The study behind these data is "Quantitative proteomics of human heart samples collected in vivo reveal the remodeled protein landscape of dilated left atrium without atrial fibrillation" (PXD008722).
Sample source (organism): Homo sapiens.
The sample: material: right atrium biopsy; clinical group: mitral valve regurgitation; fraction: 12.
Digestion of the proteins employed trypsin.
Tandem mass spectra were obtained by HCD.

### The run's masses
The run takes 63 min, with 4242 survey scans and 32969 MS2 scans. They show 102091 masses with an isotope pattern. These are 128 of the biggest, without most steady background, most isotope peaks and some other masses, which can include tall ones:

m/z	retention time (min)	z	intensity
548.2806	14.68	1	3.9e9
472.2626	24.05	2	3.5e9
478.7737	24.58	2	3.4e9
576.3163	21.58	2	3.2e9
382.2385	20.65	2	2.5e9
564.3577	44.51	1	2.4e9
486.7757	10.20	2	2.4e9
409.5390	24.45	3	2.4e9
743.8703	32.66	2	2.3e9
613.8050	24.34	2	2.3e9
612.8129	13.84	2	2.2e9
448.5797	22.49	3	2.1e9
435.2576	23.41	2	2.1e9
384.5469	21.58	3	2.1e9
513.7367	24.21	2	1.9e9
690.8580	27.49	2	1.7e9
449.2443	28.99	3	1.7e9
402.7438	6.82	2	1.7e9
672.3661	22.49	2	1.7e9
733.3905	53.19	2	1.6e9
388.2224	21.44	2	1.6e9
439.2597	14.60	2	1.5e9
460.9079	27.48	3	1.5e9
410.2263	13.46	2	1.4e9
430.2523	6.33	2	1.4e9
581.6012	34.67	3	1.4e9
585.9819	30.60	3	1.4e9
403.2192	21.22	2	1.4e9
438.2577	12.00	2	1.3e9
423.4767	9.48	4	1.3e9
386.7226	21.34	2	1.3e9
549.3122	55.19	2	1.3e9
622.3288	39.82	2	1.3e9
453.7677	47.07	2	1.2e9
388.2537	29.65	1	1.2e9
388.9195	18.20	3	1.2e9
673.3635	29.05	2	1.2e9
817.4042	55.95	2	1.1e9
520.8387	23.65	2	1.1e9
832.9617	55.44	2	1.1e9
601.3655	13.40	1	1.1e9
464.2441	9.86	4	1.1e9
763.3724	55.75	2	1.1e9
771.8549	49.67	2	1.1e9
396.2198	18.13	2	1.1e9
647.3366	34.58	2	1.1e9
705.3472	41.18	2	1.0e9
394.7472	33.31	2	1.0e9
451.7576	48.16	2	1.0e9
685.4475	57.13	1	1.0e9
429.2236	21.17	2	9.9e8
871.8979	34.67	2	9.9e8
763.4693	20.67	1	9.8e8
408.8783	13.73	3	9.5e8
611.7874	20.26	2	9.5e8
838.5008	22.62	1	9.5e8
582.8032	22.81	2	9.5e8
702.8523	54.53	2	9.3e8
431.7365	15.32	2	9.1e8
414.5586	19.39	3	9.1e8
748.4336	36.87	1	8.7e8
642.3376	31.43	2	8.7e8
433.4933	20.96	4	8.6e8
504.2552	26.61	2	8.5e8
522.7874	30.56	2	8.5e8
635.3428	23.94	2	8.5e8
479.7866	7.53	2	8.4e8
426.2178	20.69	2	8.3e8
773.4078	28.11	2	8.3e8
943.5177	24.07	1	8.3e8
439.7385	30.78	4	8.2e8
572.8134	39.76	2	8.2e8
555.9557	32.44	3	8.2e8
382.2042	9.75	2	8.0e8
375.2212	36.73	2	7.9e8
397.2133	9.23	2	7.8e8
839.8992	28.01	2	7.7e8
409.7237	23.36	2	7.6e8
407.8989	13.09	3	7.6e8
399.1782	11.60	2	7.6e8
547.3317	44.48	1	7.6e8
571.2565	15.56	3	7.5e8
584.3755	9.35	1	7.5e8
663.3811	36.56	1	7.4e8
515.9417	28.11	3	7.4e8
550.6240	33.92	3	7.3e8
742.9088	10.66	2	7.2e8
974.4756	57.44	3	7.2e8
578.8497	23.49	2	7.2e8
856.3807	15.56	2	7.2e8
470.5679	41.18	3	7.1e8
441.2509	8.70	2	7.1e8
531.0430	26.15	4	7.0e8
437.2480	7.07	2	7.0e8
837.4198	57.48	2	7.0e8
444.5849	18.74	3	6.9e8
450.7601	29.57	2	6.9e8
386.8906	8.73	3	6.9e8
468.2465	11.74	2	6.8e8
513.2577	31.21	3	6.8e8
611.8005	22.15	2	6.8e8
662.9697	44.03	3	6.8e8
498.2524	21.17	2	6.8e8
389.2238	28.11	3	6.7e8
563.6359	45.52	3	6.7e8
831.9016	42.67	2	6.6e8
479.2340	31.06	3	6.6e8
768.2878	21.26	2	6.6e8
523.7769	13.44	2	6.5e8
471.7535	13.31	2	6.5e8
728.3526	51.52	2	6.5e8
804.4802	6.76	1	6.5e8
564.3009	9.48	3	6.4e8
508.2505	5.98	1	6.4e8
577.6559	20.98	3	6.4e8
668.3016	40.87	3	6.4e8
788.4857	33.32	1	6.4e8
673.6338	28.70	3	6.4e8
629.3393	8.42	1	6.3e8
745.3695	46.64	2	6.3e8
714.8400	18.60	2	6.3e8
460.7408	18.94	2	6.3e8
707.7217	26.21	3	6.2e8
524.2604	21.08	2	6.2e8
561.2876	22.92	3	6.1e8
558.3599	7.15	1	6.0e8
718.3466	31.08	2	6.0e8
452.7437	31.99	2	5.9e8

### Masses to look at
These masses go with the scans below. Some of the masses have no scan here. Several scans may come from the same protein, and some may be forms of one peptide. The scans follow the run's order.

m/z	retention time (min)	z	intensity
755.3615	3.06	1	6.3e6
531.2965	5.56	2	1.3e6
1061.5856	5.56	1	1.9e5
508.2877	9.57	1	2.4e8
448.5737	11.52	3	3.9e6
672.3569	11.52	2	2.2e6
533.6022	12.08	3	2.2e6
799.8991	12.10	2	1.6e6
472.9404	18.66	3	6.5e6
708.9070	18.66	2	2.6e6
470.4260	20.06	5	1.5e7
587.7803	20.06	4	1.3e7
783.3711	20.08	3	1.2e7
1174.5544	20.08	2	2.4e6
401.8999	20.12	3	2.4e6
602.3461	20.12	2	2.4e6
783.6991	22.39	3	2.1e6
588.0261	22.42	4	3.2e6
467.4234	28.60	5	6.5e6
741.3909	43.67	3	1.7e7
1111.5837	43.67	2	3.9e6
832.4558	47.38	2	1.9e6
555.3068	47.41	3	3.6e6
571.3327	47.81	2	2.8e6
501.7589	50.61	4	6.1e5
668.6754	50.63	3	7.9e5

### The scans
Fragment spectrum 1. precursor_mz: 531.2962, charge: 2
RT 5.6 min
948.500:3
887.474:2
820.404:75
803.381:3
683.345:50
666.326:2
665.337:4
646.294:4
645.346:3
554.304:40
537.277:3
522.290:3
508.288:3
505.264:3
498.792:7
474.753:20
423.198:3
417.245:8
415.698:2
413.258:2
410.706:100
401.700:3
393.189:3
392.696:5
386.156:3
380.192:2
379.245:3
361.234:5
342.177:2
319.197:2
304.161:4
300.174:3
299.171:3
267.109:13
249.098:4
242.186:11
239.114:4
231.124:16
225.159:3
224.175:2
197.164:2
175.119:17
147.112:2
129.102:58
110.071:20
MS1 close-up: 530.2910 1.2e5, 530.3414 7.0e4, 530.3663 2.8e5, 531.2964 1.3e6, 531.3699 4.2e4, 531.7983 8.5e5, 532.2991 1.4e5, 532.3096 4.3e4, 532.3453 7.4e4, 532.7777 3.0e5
Peak identities: 410.71 y6^2, 820.40 y6, 683.35 y5, 554.30 y4, 474.75 y7^2, 110.07 imm H, 175.12 y1, 267.11 internal-HE, 242.19 b2, 417.25 y3, 361.23 b3-H2O, 304.16 y2, 249.10 internal-HE-H2O, 239.11 internal-HE-CO, 665.34 y5-H2O, 401.70 y6-H2O^2, 508.29 b4, 522.29 parent-H2O^2, 645.35 b5, 225.16 b2-NH3, 803.38 y6-NH3, 948.50 y7, 379.25 b3, 537.28 y4-NH3, 380.19 internal-EHI, 224.18 b2-H2O, 666.33 y5-NH3, 887.47 b7, 342.18 y5^2
Hits:
1) LKHEHIER: very high, 99%
Source protein: Rho GTPase-activating protein 35 (ARHGAP35, Q9NRY4)

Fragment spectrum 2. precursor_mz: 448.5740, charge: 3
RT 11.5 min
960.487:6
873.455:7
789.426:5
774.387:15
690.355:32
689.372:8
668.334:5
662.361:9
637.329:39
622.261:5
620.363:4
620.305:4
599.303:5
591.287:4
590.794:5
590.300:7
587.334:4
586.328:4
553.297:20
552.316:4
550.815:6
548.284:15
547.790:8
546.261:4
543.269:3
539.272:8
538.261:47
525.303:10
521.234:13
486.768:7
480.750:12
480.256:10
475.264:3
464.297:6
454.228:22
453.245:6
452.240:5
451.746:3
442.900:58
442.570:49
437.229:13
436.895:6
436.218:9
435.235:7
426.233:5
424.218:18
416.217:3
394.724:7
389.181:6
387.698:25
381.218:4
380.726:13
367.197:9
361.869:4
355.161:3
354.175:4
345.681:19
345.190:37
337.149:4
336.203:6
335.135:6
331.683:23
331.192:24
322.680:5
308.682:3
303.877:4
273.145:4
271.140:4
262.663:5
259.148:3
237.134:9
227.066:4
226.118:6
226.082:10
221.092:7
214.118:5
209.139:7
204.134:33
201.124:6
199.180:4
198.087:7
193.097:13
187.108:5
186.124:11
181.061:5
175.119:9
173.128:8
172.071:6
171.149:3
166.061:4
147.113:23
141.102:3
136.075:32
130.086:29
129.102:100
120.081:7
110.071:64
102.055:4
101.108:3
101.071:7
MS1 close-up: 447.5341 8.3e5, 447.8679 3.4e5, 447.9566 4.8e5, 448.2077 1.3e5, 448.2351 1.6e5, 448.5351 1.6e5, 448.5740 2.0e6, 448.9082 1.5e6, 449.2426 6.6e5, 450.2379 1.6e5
Peak identities: 129.10 y1-H2O, 110.07 imm H, 442.90 parent-NH3^3, 442.57 parent-H2O^3, 538.26 y5, 637.33 y6, 345.19 b6-H2O^2, 204.13 y2, 690.36 b6-NH3, 136.08 imm Y, 130.09 y1-NH3, 387.70 y7^2, 147.11 y1, 454.23 b4-NH3, 553.30 b5-NH3, 345.68 b6-NH3^2, 424.22 y4, 774.39 y7, 193.10 internal-GY-CO, 521.23 y5-NH3, 437.23 y8^2, 480.75 b9-NH3^2, 186.12 y2-H2O, 226.08 b2-H2O, 480.26 b9-H2O^2, 367.20 y3, 237.13 internal-VH, 689.37 b6-H2O, 101.07 a1, 486.77 y9^2, 590.30 b11-H2O^2, 394.72 b7-H2O^2, 209.14 internal-VH-CO, 873.46 y8, 221.09 internal-GY, 336.20 internal-VVH, 335.14 internal-NGY, 453.25 b4-H2O, 464.30 internal-KVVH, 550.82 y10^2, 172.07 internal-NG, 960.49 b9-NH3, 599.30 b11^2, 187.11 y2-NH3, 452.24 b8-NH3^2, 590.79 b11-NH3^2, 789.43 b7-NH3, 214.12 internal-VN, 271.14 internal-VNG, 552.32 b5-H2O, 620.31 y6-NH3, 227.07 b2-NH3, 354.18 b3-H2O, 101.11 imm K, 355.16 b3-NH3, 451.75 b8-H2O^2
Hits:
1) QN(deam)KVVHVNGYGK: very high, 99%
Source protein: Dihydrolipoyl dehydrogenase, mitochondrial (DLD, P09622)

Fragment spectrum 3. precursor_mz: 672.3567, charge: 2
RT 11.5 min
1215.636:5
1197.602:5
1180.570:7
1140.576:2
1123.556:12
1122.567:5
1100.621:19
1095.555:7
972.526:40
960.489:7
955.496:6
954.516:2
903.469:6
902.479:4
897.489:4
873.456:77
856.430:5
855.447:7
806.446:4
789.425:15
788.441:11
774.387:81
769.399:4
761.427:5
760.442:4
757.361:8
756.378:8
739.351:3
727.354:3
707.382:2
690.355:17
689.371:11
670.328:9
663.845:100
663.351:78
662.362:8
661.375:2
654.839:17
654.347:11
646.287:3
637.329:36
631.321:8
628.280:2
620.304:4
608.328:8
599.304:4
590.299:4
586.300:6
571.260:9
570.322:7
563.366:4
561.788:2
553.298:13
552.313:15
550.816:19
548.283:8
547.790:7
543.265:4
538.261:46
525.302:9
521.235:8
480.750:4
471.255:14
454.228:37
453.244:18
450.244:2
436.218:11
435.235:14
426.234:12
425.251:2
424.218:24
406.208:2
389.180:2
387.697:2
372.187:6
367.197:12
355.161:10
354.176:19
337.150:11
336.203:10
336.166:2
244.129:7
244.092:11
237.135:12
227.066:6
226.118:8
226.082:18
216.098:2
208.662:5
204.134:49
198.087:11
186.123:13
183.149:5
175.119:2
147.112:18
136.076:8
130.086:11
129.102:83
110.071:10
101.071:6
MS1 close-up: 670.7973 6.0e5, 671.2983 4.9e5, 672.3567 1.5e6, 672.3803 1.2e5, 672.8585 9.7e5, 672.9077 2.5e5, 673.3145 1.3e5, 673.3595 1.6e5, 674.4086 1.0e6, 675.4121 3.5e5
The same neutral mass as scan 2, in a different charge state and at about the same time. The peaks in common include scan 2's y3, y4, y5, y6, y7, y7^2, y8 and y10^2.
Peak identities: 663.85 parent-NH3^2, 129.10 y1-H2O, 774.39 y7, 663.35 parent-H2O^2, 873.46 y8, 204.13 y2, 538.26 y5, 972.53 y9, 454.23 b4-NH3, 637.33 y6, 424.22 y4, 354.18 b3-H2O, 550.82 y10^2, 1100.62 y10, 147.11 y1, 453.24 b4-H2O, 226.08 b2-H2O, 690.36 b6-NH3, 789.43 b7-NH3, 552.31 b5-H2O, 471.26 b4, 553.30 b5-NH3, 186.12 y2-H2O, 237.14 internal-VH, 1123.56 b10-NH3, 367.20 y3, 130.09 y1-NH3, 689.37 b6-H2O, 244.09 b2, 788.44 b7-H2O, 355.16 b3-NH3, 336.20 internal-VVH, 110.07 imm H, 521.24 y5-NH3, 757.36 y7-NH3, 608.33 y11^2, 136.08 imm Y, 960.49 b9-NH3, 570.32 b5, 1180.57 b11-NH3, 244.13 internal-N(deam)K, 955.50 y9-NH3, 903.47 b8-NH3, 227.07 b2-NH3, 372.19 b3, 101.07 a1, 1197.60 b11, 1122.57 b10-H2O, 1215.64 y11, 856.43 y8-NH3, 806.45 b7, 620.30 y6-NH3, 902.48 b8-H2O, 599.30 b11^2, 480.75 b9-NH3^2, 590.30 b11-H2O^2, 387.70 y7^2, 450.24 internal-VHVN, 707.38 b6, 406.21 y4-H2O, 1140.58 b10, 561.79 b10-H2O^2, 216.10 a2
Hits:
1) QN(deam)KVVHVNGYGK: very high, 99%
Source protein: Dihydrolipoyl dehydrogenase, mitochondrial (DLD, P09622)

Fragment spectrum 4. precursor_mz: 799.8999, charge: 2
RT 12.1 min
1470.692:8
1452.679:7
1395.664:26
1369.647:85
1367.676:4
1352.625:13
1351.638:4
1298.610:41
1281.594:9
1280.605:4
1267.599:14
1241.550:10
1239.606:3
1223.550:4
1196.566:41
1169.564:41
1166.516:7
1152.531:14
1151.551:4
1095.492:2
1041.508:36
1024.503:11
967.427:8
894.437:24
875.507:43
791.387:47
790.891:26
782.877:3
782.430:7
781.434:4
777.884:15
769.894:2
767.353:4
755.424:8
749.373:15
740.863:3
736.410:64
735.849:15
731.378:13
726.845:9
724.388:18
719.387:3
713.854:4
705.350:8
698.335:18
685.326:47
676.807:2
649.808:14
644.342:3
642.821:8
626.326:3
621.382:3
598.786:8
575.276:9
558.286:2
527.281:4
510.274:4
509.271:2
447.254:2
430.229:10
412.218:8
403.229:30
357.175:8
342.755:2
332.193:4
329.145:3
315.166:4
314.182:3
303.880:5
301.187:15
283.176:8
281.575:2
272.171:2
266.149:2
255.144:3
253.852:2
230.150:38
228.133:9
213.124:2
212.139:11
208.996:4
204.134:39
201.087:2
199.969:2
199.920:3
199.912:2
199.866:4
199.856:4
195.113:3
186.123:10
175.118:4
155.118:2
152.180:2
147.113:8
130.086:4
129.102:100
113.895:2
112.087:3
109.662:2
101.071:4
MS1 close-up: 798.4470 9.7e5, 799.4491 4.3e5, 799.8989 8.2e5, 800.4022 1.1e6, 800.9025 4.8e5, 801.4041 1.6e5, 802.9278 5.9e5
Peak identities: 129.10 y1-H2O, 1369.65 y12, 791.39 parent-NH3^2, 685.33 y12^2, 1169.56 y10, 1298.61 y11, 1196.57 b10, 204.13 y2, 230.15 b2, 1041.51 y9, 403.23 y4, 790.89 parent-H2O^2, 1395.66 b12, 894.44 y8, 698.34 b12^2, 749.37 y13^2, 301.19 b3, 1152.53 y10-NH3, 1267.60 b11, 649.81 y11^2, 1352.63 y12-NH3, 731.38 y7, 212.14 b2-H2O, 430.23 b4, 186.12 y2-H2O, 726.85 b13^2, 575.28 y6, 283.18 b3-H2O, 147.11 y1, 598.79 b10^2, 412.22 b4-H2O, 705.35 b6, 1452.68 b13, 1351.64 y12-H2O, 332.19 y3, 315.17 y3-NH3, 1151.55 y10-H2O, 130.09 y1-NH3, 1280.61 y11-H2O, 101.07 imm Q, 314.18 y3-H2O, 740.86 y13-NH3^2, 112.09 imm R-NH3, 1239.61 a11, 329.15 internal-AEQ, 558.29 b5, 676.81 y12-NH3^2, 213.12 b2-NH3, 201.09 internal-AE
Hits:
1) TKAEQFYRGDAQGK: very high, 99%
Source protein: 2-oxoglutarate dehydrogenase-like, mitochondrial (OGDHL, Q9ULD0)

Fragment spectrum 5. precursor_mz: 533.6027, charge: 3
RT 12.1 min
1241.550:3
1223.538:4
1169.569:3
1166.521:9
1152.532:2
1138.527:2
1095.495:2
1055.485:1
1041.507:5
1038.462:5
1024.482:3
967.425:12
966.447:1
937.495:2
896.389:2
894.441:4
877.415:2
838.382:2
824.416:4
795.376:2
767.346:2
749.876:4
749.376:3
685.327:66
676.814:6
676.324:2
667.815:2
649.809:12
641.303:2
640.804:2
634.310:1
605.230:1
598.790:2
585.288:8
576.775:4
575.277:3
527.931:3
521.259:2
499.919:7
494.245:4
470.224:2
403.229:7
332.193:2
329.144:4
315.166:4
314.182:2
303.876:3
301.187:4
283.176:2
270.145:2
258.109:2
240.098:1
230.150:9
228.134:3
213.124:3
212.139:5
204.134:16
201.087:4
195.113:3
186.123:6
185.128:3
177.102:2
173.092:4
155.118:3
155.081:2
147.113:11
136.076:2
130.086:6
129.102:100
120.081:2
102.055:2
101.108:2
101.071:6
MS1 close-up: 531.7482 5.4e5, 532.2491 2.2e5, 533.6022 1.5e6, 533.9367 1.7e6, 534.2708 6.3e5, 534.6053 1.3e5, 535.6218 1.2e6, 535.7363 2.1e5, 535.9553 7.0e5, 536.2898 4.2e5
The same neutral mass as scan 4, at another charge and at about the same time. Shared peaks include scan 4's y4, y6, y8, y9, y10, y11^2, y12^2 and y13^2.
Peak identities: 129.10 y1-H2O, 685.33 y12^2, 204.13 y2, 649.81 y11^2, 147.11 y1, 230.15 b2, 585.29 y10^2, 499.92 y13^3, 403.23 y4, 676.81 y12-NH3^2, 101.07 imm Q, 130.09 y1-NH3, 186.12 y2-H2O, 212.14 b2-H2O, 1041.51 y9, 201.09 internal-AE, 749.88 y13^2 isotope, 173.09 internal-AE-CO, 576.78 y10-NH3^2, 894.44 y8, 329.14 internal-AEQ, 315.17 y3-NH3, 301.19 b3, 749.38 y13^2, 1169.57 y10, 1024.48 y9-NH3, 575.28 y6, 213.12 b2-NH3, 527.93 parent-NH3^3, 102.06 imm E, 598.79 b10^2, 641.30 y11-H2O^2 isotope, 136.08 imm Y, 1152.53 y10-NH3, 676.32 y12-H2O^2, 120.08 imm F, 521.26 y9^2, 283.18 b3-H2O, 101.11 imm K, 640.80 y11-H2O^2, 332.19 y3, 314.18 y3-H2O, 258.11 internal-EQ, 877.42 y8-NH3, 634.31 b11^2, 240.10 internal-EQ-H2O
Hits:
1) TKAEQFYRGDAQGK: very high, 99%
Source protein: 2-oxoglutarate dehydrogenase-like, mitochondrial (OGDHL, Q9ULD0)

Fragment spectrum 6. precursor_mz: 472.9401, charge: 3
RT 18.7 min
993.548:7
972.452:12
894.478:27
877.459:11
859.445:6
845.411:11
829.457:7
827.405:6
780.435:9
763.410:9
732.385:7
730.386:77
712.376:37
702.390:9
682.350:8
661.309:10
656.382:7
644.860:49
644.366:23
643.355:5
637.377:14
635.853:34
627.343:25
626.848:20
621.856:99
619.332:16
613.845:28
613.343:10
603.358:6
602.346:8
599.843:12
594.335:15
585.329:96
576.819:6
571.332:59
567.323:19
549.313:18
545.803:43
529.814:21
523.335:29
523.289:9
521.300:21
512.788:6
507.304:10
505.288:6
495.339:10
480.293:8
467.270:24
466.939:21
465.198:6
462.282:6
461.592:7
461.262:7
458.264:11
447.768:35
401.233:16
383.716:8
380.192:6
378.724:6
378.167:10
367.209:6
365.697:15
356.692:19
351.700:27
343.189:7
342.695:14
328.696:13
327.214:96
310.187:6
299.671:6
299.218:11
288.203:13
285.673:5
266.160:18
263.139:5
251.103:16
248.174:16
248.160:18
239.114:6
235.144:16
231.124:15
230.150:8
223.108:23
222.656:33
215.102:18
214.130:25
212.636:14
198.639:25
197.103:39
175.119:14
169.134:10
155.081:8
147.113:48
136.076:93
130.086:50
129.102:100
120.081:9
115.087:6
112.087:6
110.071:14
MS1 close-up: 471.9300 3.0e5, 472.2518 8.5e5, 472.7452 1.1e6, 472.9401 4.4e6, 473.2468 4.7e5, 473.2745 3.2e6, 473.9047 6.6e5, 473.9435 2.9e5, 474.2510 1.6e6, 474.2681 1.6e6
Peak identities: 129.10 y1-H2O, 585.33 b10^2, 327.21 b3, 130.09 y1-NH3, 147.11 y1, 545.80 y9^2, 197.10 b2-NH3, 447.77 b8^2, 635.85 b11^2, 523.34 b5, 894.48 y7, 214.13 b2, 627.34 b11-NH3^2, 467.27 parent-H2O^3 isotope, 466.94 parent-H2O^3, 521.30 b9^2, 626.85 b11-H2O^2, 248.16 y2, 637.38 b6, 212.64 b4^2, 299.22 a3, 877.46 y7-NH3, 495.34 a5, 780.44 y6, 120.08 imm F, 523.29 y4, 763.41 y6-NH3, 602.35 y10^2, 230.15 y2-H2O, 993.55 y8, 512.79 b9-NH3^2, 112.09 imm R-NH3, 576.82 b10-NH3^2, 310.19 b3-NH3
Hits:
1) GRIPVNTRFQTK: very high, 99%
Source protein: Dihydrolipoyl dehydrogenase, mitochondrial (DLD, P09622)

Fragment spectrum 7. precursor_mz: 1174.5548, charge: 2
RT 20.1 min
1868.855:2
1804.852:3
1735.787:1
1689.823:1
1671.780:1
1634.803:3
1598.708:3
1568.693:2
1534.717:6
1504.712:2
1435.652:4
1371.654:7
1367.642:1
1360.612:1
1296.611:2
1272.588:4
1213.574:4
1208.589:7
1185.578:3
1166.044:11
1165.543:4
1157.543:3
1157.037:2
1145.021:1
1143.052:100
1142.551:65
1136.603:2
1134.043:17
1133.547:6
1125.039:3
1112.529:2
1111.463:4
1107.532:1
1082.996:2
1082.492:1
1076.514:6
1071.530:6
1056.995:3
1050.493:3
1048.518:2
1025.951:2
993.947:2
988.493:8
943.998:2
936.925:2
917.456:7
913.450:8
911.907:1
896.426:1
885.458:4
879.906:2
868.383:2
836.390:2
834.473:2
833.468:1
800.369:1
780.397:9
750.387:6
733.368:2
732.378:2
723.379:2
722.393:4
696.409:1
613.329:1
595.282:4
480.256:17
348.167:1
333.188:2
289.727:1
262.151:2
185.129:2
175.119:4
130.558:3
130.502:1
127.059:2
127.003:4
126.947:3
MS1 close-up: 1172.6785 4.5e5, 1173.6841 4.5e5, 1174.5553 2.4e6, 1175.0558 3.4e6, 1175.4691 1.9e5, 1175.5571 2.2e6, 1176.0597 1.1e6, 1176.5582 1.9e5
Peak identities: 1143.05 parent-CH4SO^2 isotope, 1142.55 parent-CH4SO^2, 480.26 y4, 1166.04 parent-NH3^2, 780.40 y7, 988.49 y9, 913.45 b8, 1371.65 y12-CH4SO, 917.46 y8, 1208.59 y11-CH4SO, 1071.53 y10-CH4SO, 1076.51 b9, 1534.72 y13-CH4SO, 750.39 b7, 1213.57 b10, 1272.59 y11, 1165.54 parent-H2O^2, 595.28 y5, 722.39 a7, 175.12 y1, 1435.65 y12, 885.46 a8, 1050.49 y18-CH4SO^2, 1185.58 a10, 1804.85 b16-CH4SO, 1598.71 y13, 836.39 y14-CH4SO^2, 868.38 y14^2, 993.95 y17-CH4SO^2, 723.38 y6, 1083.00 y18^2 isotope, 185.13 b2, 1025.95 y17^2, 879.91 y15-CH4SO^2, 732.38 b7-H2O, 1504.71 b13-CH4SO, 1868.86 b16, 733.37 b7-NH3, 333.19 y3, 262.15 y2, 1296.61 b11-CH4SO, 1048.52 a9, 1568.69 b13, 1671.78 y14-CH4SO, 896.43 b8-NH3, 1082.49 y18^2, 1360.61 b11, 911.91 y15^2, 1367.64 b12-CH4SO, 1689.82 b15-CH4SO, 613.33 b6, 1735.79 y14
Hits:
1) ALLNNSHYYHM(ox)AHGKDFASR: very high, 99%
Source protein: Dihydrolipoyl dehydrogenase, mitochondrial (DLD, P09622)

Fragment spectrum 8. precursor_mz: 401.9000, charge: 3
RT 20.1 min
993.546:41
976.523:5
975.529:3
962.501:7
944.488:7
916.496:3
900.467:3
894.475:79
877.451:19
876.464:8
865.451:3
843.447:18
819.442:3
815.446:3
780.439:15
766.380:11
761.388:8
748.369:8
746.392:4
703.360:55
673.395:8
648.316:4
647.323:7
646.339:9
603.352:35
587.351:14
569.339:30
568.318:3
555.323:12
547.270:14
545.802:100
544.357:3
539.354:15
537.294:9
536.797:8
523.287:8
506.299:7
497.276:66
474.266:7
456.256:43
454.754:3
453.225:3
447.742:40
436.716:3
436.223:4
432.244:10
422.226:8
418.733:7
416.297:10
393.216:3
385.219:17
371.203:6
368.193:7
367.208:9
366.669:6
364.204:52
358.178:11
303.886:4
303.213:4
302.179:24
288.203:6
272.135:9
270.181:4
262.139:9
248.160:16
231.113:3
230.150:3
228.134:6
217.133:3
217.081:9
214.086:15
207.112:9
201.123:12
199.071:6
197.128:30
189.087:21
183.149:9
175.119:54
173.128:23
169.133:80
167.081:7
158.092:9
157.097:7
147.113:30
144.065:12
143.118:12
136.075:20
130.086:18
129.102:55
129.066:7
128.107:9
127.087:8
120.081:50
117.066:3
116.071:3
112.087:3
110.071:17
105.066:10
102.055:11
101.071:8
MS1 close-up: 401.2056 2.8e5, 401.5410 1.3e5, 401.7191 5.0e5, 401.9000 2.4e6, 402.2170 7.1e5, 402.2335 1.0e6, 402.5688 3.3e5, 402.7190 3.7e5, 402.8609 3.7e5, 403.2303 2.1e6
Compared with scan 6, the neutral mass is about 213.12 Da lighter. The peaks in common include that scan's y1, y2, y4, y6, y7, y8 and y9^2.
Peak identities: 545.80 y9^2, 894.48 y7, 497.28 y8^2, 129.10 y1-H2O, 364.20 y9^3, 120.08 imm F, 993.55 y8, 447.74 y7^2, 147.11 y1, 877.45 y7-NH3, 130.09 y1-NH3, 248.16 y2, 780.44 y6, 183.15 a2, 537.29 y9-NH3^2, 876.46 y7-H2O, 536.80 y9-H2O^2, 523.29 y4, 101.07 imm Q, 976.52 y8-NH3, 230.15 y2-H2O, 975.53 y8-H2O, 116.07 y2-NH3^2, 568.32 internal-PVNTR, 112.09 imm R-NH3
Hits:
1) IPVNTRFQTK: very high, 99%
Source protein: Dihydrolipoyl dehydrogenase, mitochondrial (DLD, P09622)

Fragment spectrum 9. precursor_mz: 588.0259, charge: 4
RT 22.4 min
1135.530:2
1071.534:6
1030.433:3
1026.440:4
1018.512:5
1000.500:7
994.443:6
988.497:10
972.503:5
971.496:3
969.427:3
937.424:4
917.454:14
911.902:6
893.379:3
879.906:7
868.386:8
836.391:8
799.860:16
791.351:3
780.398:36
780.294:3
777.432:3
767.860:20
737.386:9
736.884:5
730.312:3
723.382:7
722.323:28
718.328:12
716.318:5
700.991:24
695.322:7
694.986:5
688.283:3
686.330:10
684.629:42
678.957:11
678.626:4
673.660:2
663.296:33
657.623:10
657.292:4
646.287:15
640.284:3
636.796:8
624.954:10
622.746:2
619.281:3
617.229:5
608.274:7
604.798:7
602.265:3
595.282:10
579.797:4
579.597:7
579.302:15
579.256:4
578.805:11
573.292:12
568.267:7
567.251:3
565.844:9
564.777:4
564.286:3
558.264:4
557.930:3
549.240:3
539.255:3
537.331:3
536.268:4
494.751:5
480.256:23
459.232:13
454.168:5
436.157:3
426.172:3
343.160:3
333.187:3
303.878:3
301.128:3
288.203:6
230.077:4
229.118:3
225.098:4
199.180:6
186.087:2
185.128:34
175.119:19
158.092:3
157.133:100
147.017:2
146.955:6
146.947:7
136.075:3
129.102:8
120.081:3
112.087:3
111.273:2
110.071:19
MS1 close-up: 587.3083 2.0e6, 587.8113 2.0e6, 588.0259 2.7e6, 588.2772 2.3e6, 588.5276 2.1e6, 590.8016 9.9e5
Compared with scan 7, the neutral mass is about 0.98 Da heavier. The peaks in common include that scan's y4, y5, y6, y7, y8, y9, y14^2 and y15^2. Shifted by that mass, divided by the ion's charge: that scan's y17^2 to 1026.44.
Peak identities: 157.13 a2, 684.63 y17^3, 780.40 y7, 185.13 b2, 722.32 y18^3, 480.26 y4, 767.86 y13-CH4SO^2, 175.12 y1, 110.07 imm H, 799.86 y13^2, 917.45 y8, 459.23 y8^2, 718.33 y12^2, 595.28 y5, 686.33 y12-CH4SO^2, 988.50 y9, 836.39 y14-CH4SO^2, 868.39 y14^2, 636.80 y11^2, 604.80 y11-CH4SO^2, 608.27 y15^3, 568.27 y10^2, 723.38 y6, 879.91 y15-CH4SO^2, 911.90 y15^2, 994.44 y17-CH4SO^2, 1071.53 y10-CH4SO, 454.17 internal-NN(deam)SH, 494.75 y9^2, 1026.44 y17^2, 225.10 internal-SH, 230.08 internal-NN(deam), 536.27 y10-CH4SO^2, 937.42 y16-CH4SO^2, 579.26 y14^3, 301.13 internal-HY, 539.26 b9^2, 158.09 y1-NH3, 333.19 y3, 112.09 imm R-NH3, 120.08 imm F, 343.16 internal-LNN(deam), 969.43 y16^2, 791.35 y13-NH3^2, 136.08 imm Y, 1135.53 y10
Hits:
1) ALLNN(deam)SHYYHM(ox)AHGKDFASR: moderate, 70%
2) ALLN(deam)NSHYYHM(ox)AHGKDFASR: very low, 30%
The doubt is over which residue is modified.
Source protein: Dihydrolipoyl dehydrogenase, mitochondrial (DLD, P09622)

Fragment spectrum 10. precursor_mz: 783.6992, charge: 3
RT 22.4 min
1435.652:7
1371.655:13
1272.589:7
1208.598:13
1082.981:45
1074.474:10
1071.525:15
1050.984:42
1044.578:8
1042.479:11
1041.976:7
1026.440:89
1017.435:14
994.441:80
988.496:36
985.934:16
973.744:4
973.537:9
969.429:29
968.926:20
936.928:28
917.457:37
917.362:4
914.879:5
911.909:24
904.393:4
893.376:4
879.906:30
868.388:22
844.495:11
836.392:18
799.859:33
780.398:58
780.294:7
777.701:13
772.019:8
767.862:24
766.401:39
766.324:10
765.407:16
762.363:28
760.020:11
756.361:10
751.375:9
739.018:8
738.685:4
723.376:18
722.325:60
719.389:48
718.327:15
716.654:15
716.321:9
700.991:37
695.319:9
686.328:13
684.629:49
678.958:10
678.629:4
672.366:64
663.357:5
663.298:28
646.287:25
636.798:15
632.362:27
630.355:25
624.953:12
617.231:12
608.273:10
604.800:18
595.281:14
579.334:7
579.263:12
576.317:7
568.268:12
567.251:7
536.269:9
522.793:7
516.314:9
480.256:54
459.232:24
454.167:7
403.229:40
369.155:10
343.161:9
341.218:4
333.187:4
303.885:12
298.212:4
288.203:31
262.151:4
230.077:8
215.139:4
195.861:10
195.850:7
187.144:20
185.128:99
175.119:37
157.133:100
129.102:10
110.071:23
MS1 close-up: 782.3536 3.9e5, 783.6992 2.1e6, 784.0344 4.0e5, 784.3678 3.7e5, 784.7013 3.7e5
Compared with scan 7, this peptide measures about 0.98 Da heavier. Recurring here: that scan's y6, y7, y8, y9, y11, y12, y14^2 and y15^2. Shifted by that mass, divided by the ion's charge: that scan's b7 to 751.38, y17^2 to 1026.44, y18^2 to 1082.98.
Peak identities: 157.13 a2, 185.13 b2, 1026.44 y17^2, 994.44 y17-CH4SO^2, 722.33 y18^3, 780.40 y7, 480.26 y4, 684.63 y17^3, 1082.98 y18^2, 1050.98 y18-CH4SO^2, 175.12 y1, 917.46 y8, 988.50 y9, 799.86 y13^2, 879.91 y15-CH4SO^2, 969.43 y16^2 isotope, 936.93 y16-CH4SO^2, 762.36 parent-CH4SO^3, 767.86 y13-CH4SO^2, 459.23 y8^2, 911.91 y15^2, 110.07 imm H, 868.39 y14^2, 968.93 y16^2, 836.39 y14-CH4SO^2, 723.38 y6, 604.80 y11-CH4SO^2, 718.33 y12^2, 1071.53 y10-CH4SO, 636.80 y11^2, 595.28 y5, 1017.44 y17-H2O^2, 686.33 y12-CH4SO^2, 777.70 parent-H2O^3, 1371.66 y12-CH4SO, 568.27 y10^2, 760.02 y19^3, 1074.47 y18-NH3^2, 751.38 b7, 536.27 y10-CH4SO^2, 343.16 internal-LN(deam)N, 230.08 internal-N(deam)N, 1272.59 y11, 1435.65 y12, 454.17 internal-N(deam)NSH, 298.21 b3, 262.15 y2, 333.19 y3
Hits:
1) ALLN(deam)NSHYYHM(ox)AHGKDFASR: moderate, 75%
2) ALLNN(deam)SHYYHM(ox)AHGKDFASR: very low, 25%
The doubt is over which residue is modified.
Source protein: Dihydrolipoyl dehydrogenase, mitochondrial (DLD, P09622)

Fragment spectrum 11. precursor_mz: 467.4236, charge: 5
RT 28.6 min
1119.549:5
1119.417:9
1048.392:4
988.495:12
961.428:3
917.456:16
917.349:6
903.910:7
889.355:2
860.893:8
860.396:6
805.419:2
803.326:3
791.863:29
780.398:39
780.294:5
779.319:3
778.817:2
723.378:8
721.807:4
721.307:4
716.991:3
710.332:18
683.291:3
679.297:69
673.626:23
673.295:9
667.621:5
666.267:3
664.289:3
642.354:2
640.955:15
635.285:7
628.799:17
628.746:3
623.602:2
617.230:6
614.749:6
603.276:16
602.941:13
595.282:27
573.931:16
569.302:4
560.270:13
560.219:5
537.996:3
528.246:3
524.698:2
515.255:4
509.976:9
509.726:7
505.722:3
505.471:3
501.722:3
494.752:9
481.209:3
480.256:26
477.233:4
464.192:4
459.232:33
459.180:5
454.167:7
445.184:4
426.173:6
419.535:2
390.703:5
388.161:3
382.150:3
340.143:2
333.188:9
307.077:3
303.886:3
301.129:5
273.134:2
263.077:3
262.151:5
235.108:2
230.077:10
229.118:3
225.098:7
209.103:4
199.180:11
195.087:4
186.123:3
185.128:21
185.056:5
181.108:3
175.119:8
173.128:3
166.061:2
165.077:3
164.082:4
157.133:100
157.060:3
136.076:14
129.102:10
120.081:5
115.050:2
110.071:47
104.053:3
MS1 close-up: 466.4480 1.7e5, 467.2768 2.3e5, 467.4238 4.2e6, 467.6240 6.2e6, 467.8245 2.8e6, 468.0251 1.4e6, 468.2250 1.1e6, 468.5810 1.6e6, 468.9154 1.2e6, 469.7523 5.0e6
Relative to scan 7, the neutral mass is about 15.01 Da lighter. The peaks in common include that scan's y2, y3, y4, y5, y6, y7, y8 and y9.
Peak identities: 157.13 a2, 679.30 y17^3, 110.07 imm H, 780.40 y7, 459.23 y8^2, 791.86 y13^2, 595.28 y5, 480.26 y4, 185.13 b2, 710.33 y12^2, 628.80 y11^2, 917.46 y8, 603.28 y15^3 isotope, 573.93 y14^3, 136.08 imm Y, 602.94 y15^3, 560.27 y10^2, 988.50 y9, 230.08 internal-NN(deam), 494.75 y9^2, 333.19 y3, 175.12 y1, 723.38 y6, 860.89 y14^2 isotope, 225.10 internal-SH, 454.17 internal-NN(deam)SH, 903.91 y15^2, 860.40 y14^2, 301.13 internal-HY, 390.70 y7^2, 262.15 y2, 120.08 imm F, 209.10 internal-AH, 195.09 internal-HG, 464.19 internal-HYY, 104.05 imm M, 181.11 internal-AH-CO, 716.99 y18^3, 388.16 internal-SHY, 528.25 y13^3, 186.12 internal-GK, 961.43 y16^2, 340.14 internal-HMA, 273.13 internal-HY-CO, 419.54 y11^3
Hits:
1) ALLNN(deam)SHYYHMAHGKDFASR: moderate, 70%
2) ALLN(deam)NSHYYHMAHGKDFASR: very low, 25%
The doubt is over which residue is modified.
Source protein: Dihydrolipoyl dehydrogenase, mitochondrial (DLD, P09622)

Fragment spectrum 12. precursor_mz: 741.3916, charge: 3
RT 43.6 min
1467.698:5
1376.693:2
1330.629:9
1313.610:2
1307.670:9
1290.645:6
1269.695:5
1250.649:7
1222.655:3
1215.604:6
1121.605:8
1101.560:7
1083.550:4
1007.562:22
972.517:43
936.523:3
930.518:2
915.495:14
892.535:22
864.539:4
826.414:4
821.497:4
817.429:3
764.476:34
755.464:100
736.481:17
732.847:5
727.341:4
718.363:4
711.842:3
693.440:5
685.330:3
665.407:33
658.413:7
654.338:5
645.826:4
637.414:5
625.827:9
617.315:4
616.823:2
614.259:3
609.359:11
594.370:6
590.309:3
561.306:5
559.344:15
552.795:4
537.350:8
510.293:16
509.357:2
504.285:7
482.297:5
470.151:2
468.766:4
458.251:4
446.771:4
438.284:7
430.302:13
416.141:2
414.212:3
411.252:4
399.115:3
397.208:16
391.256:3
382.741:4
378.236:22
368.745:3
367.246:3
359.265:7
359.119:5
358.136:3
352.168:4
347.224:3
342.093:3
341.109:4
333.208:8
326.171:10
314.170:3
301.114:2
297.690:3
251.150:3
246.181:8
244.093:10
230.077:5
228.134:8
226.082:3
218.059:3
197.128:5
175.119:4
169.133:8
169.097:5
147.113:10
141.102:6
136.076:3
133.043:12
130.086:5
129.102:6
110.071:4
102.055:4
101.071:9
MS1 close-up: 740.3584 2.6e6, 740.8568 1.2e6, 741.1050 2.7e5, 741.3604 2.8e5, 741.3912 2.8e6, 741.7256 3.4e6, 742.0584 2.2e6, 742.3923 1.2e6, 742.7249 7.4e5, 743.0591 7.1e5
Peak identities: 755.46 y7, 972.52 y9, 764.48 b7, 665.41 b6, 1007.56 b9, 892.54 b8, 378.24 y7^2, 736.48 a7, 397.21 internal-PVEA, 510.29 internal-PVEAL, 559.34 y5, 915.50 y8, 430.30 y4, 133.04 imm C(cam), 609.36 internal-PVEALV, 147.11 y1, 244.09 internal-QD, 326.17 internal-PVE, 625.83 b11^2, 1307.67 b12, 101.07 imm Q, 1330.63 y12, 228.13 internal-VQ, 333.21 b6^2, 1121.61 b10, 169.13 internal-PV-CO, 537.35 b5, 246.18 y2, 438.28 b4, 1101.56 y10, 359.27 y3, 504.29 b9^2, 1250.65 b11, 658.41 y6, 129.10 y1-H2O, 141.10 a2, 1215.60 y11, 594.37 internal-PLRVQ, 1290.65 b12-NH3, 197.13 internal-PV, 169.10 b2, 637.41 a6, 561.31 b10^2, 230.08 internal-DN, 130.09 y1-NH3, 693.44 internal-PLRVQV, 1467.70 b13, 654.34 b12^2, 359.12 internal-DNE, 382.74 b7^2, 645.83 b12-NH3^2, 446.77 b8^2, 102.06 imm E, 341.11 internal-DNE-H2O, 1083.55 y10-H2O, 864.54 a8, 458.25 y8^2, 617.32 b11-NH3^2, 552.80 b10-NH3^2, 314.17 internal-EAL, 367.25 internal-PLR, 218.06 internal-GC(cam), 358.14 internal-QDN, 1222.66 a11, 1313.61 y12-NH3, 616.82 b11-H2O^2, 301.11 internal-NEG, 416.14 internal-DNEG, 509.36 a5
Hits:
1) APLRVQVQDNEGC(cam)PVEALVK: very high, 99%
Source protein: Filamin-A (FLNA, P21333)

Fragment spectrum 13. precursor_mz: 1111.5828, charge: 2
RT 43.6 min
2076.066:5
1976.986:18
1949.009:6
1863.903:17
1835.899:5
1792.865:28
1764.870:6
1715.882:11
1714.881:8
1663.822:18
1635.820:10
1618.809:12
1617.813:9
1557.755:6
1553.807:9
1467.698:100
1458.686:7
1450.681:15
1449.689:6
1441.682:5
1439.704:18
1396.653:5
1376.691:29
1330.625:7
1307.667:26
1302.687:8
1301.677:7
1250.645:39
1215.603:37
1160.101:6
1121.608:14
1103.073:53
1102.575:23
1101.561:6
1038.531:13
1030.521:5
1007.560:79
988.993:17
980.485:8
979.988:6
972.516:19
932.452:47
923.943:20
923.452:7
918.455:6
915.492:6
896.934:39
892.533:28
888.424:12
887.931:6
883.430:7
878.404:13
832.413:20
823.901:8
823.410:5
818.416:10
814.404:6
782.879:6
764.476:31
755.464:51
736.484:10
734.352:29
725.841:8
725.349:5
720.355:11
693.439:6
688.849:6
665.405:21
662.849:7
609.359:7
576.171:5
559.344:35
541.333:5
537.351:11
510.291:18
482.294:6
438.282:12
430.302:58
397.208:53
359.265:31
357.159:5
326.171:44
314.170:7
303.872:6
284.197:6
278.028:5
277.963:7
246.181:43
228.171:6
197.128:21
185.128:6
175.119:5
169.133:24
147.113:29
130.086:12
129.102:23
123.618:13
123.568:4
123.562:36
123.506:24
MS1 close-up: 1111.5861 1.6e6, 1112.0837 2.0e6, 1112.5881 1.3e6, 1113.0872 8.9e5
The same neutral mass as scan 12, in a different charge state and at about the same time. Shared peaks include scan 12's y4, y5, y7, y8, y9, y10, y11 and y12.
Peak identities: 1467.70 b13, 1007.56 b9, 430.30 y4, 397.21 internal-PVEA, 1103.07 parent-NH3^2, 755.46 y7, 932.45 b17^2, 326.17 internal-PVE, 246.18 y2, 1250.65 b11, 896.93 b16^2, 1215.60 y11, 559.34 y5, 359.27 y3, 764.48 b7, 147.11 y1, 734.35 b13^2, 1792.87 b16, 892.53 b8, 1307.67 b12, 169.13 internal-PV-CO, 129.10 y1-H2O, 1102.58 parent-H2O^2, 197.13 internal-PV, 665.41 b6, 923.94 b17-NH3^2, 832.41 b15^2, 972.52 y9, 510.29 internal-PVEAL, 1976.99 b18, 1663.82 b15, 1439.70 a13, 1863.90 b17, 988.99 b18^2, 1450.68 b13-NH3, 1121.61 b10, 1038.53 b19^2, 438.28 b4, 130.09 y1-NH3, 888.42 b16-NH3^2, 537.35 b5, 1635.82 a15, 736.48 a7, 980.49 b18-NH3^2, 725.84 b13-NH3^2, 823.90 b15-NH3^2, 609.36 internal-PVEALV, 923.45 b17-H2O^2, 314.17 internal-EAL, 1458.69 y13, 1330.63 y12, 228.17 y2-H2O, 887.93 b16-H2O^2, 782.88 b14^2, 185.13 internal-AL, 1449.69 b13-H2O, 1557.76 y14, 915.49 y8, 1101.56 y10, 693.44 internal-PLRVQV, 1764.87 a16, 979.99 b18-H2O^2, 284.20 internal-ALV, 2076.07 b19, 541.33 y5-H2O, 1835.90 a17, 725.35 b13-H2O^2, 357.16 internal-C(cam)PV, 823.41 b15-H2O^2
Hits:
1) APLRVQVQDNEGC(cam)PVEALVK: very high, 99%
Source protein: Filamin-A (FLNA, P21333)

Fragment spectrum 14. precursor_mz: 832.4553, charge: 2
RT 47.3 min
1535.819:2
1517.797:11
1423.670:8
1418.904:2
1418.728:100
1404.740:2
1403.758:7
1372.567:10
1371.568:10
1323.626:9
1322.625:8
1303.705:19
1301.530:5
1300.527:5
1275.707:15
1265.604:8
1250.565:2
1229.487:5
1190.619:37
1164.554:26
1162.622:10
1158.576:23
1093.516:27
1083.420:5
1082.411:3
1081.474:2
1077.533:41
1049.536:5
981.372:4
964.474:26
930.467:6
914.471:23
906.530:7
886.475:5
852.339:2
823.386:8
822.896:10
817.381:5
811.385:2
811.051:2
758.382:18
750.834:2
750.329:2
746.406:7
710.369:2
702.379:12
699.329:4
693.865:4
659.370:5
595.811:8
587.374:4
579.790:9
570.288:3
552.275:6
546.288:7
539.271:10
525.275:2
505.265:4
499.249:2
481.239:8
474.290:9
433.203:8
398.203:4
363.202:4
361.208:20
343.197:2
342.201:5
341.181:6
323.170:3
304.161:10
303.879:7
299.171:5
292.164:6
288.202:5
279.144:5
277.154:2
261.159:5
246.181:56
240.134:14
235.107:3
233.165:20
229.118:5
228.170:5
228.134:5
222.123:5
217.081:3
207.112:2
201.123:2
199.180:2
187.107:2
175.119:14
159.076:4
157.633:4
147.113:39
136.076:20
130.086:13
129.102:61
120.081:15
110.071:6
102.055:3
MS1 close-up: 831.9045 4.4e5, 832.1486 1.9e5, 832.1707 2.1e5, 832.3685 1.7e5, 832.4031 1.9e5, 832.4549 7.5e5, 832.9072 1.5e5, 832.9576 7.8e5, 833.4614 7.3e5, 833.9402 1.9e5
Peak identities: 1418.73 b12, 129.10 y1-H2O, 246.18 y2, 1077.53 b9, 147.11 y1, 1190.62 b10, 914.47 b8, 233.17 a2, 136.08 imm Y, 361.21 y3, 1303.71 b11, 758.38 b6, 120.08 imm F, 1275.71 a11, 130.09 y1-NH3, 702.38 y12^2, 1517.80 b13, 1162.62 a10, 539.27 b9^2, 474.29 y4, 595.81 b10^2, 906.53 y8, 1403.76 y12, 342.20 internal-LID, 228.17 y2-H2O, 229.12 internal-ID, 886.48 a8, 1049.54 a9, 261.16 b2, 505.27 internal-YLID, 587.37 y5, 693.87 y12-NH3^2, 102.06 imm E, 277.15 internal-YL, 201.12 internal-ID-CO, 343.20 y3-H2O
Hits:
1) FIPREN(deam)GVYLIDVK: high, 95%
Source protein: Filamin-A (FLNA, P21333)

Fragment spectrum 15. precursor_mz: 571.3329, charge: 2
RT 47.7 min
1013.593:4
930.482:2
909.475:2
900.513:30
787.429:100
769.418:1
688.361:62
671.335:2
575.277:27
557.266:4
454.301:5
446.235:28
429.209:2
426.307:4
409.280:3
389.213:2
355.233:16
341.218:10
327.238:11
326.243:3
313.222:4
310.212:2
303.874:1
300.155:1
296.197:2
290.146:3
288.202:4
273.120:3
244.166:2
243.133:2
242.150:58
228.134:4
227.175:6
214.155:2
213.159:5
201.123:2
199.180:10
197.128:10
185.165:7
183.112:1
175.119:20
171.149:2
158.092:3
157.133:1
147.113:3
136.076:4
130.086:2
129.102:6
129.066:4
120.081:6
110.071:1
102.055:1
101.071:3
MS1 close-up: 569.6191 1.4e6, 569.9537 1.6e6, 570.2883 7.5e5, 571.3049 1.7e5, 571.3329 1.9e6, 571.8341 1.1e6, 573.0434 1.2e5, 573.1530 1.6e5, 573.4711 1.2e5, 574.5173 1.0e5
Peak identities: 787.43 y7, 688.36 y6, 242.15 b3, 900.51 y8, 446.24 y4, 575.28 y5, 175.12 y1, 355.23 b4, 327.24 a4, 199.18 internal-LI-CO, 185.17 internal-IV-CO, 227.18 internal-LI, 213.16 internal-IV, 454.30 b5, 426.31 a5, 1013.59 y9, 129.07 b2, 557.27 y5-H2O, 101.07 a2, 158.09 y1-NH3, 290.15 y2, 273.12 y2-NH3, 326.24 internal-LIV, 389.21 y3, 429.21 y4-NH3, 671.34 y6-NH3, 243.13 internal-LE, 214.16 a3, 300.16 internal-LEG, 102.06 imm E, 769.42 y7-H2O
Hits:
1) GALIVLEGVDR: very high, 99%
Source protein: Thymidylate kinase (DTYMK, P23919)

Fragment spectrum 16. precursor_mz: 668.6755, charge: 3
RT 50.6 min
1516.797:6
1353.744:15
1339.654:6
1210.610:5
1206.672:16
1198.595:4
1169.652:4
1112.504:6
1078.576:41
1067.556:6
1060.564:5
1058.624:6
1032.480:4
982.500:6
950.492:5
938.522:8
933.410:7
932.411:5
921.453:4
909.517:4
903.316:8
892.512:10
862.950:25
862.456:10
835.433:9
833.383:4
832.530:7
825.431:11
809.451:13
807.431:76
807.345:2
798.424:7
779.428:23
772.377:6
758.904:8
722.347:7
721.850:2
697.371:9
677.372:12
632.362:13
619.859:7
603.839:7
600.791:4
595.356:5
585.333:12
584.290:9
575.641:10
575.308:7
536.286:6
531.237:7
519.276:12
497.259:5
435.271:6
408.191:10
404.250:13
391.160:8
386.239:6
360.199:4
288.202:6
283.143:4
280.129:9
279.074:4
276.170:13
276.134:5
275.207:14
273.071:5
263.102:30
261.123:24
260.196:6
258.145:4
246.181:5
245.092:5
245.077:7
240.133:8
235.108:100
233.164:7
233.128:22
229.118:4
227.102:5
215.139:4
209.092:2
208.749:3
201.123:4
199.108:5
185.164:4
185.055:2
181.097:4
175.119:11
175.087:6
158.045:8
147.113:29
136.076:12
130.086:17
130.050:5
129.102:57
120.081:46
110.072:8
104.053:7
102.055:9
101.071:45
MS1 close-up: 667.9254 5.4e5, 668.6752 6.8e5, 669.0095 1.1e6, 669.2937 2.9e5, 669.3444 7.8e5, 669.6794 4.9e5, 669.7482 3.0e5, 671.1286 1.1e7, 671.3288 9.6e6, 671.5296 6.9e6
Peak identities: 235.11 a2, 807.43 y13^2, 129.10 y1-H2O, 120.08 imm F, 101.07 imm Q, 1078.58 y9, 263.10 b2, 147.11 y1, 862.95 y14-NH3^2, 261.12 internal-PY, 779.43 y6, 233.13 internal-PY-CO, 130.09 y1-NH3, 1206.67 y10, 1353.74 y11, 275.21 y2, 404.25 y3, 632.36 y5, 276.17 internal-FK, 677.37 y11^2, 519.28 y4, 136.08 imm Y, 892.51 y7, 862.46 y14-H2O^2, 408.19 internal-PYF, 102.06 imm E, 391.16 b3, 758.90 y12^2, 240.13 internal-EK-H2O, 245.08 internal-DE, 798.42 y13-H2O^2, 603.84 y10^2, 722.35 internal-PYFKGE, 386.24 y3-H2O, 536.29 internal-PYFK, 1112.50 b9, 1516.80 y12, 1060.56 y9-H2O, 245.09 b2-H2O, 276.13 internal-FQ, 201.12 internal-LD-CO, 229.12 internal-LD, 258.15 internal-EK
Hits:
1) DFQPYFKGEIFLDEKK: very high, 99%
Source protein: Peroxiredoxin-like 2A (PRXL2A, Q9BRX8)

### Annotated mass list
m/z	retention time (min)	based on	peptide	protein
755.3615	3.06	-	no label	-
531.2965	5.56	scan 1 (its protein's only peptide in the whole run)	LKHEHIER	ARHGAP35 (rests on one peptide)
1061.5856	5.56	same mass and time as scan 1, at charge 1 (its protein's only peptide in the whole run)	LKHEHIER	ARHGAP35 (rests on one peptide)
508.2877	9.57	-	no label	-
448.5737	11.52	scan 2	QN(deam)KVVHVNGYGK	DLD
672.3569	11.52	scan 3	QN(deam)KVVHVNGYGK	DLD
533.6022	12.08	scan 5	TKAEQFYRGDAQGK	OGDHL
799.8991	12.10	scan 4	TKAEQFYRGDAQGK	OGDHL
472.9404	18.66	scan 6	GRIPVNTRFQTK	DLD
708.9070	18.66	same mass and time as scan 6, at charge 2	GRIPVNTRFQTK	DLD
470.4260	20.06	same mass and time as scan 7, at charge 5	ALLNNSHYYHM(ox)AHGKDFASR	DLD
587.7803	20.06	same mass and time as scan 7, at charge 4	ALLNNSHYYHM(ox)AHGKDFASR	DLD
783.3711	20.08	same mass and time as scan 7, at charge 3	ALLNNSHYYHM(ox)AHGKDFASR	DLD
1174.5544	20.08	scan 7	ALLNNSHYYHM(ox)AHGKDFASR	DLD
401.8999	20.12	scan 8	IPVNTRFQTK	DLD
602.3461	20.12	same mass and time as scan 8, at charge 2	IPVNTRFQTK	DLD
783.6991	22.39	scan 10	ALLN(deam)NSHYYHM(ox)AHGKDFASR (site uncertain)	DLD
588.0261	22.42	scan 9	ALLNN(deam)SHYYHM(ox)AHGKDFASR (site uncertain)	DLD
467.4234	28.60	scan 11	ALLNN(deam)SHYYHMAHGKDFASR (site uncertain)	DLD
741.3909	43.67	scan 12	APLRVQVQDNEGC(cam)PVEALVK	FLNA
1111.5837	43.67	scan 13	APLRVQVQDNEGC(cam)PVEALVK	FLNA
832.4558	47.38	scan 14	FIPREN(deam)GVYLIDVK	FLNA
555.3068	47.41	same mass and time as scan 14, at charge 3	FIPREN(deam)GVYLIDVK	FLNA
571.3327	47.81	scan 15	GALIVLEGVDR	DTYMK
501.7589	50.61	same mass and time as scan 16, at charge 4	DFQPYFKGEIFLDEKK	PRXL2A
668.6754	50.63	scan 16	DFQPYFKGEIFLDEKK	PRXL2A

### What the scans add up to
- Scans 2, 3, 6, 7, 8, 9, 10 and 11: 4 peptides of Dihydrolipoyl dehydrogenase, mitochondrial (DLD, P09622). These scans cover residues 90-109, 144-155 and 335-346 of its 509 residues.
- Scans 12, 13 and 14: 2 peptides of Filamin-A (FLNA, P21333). These scans cover residues 705-724 and 2392-2405 of its 2647 residues.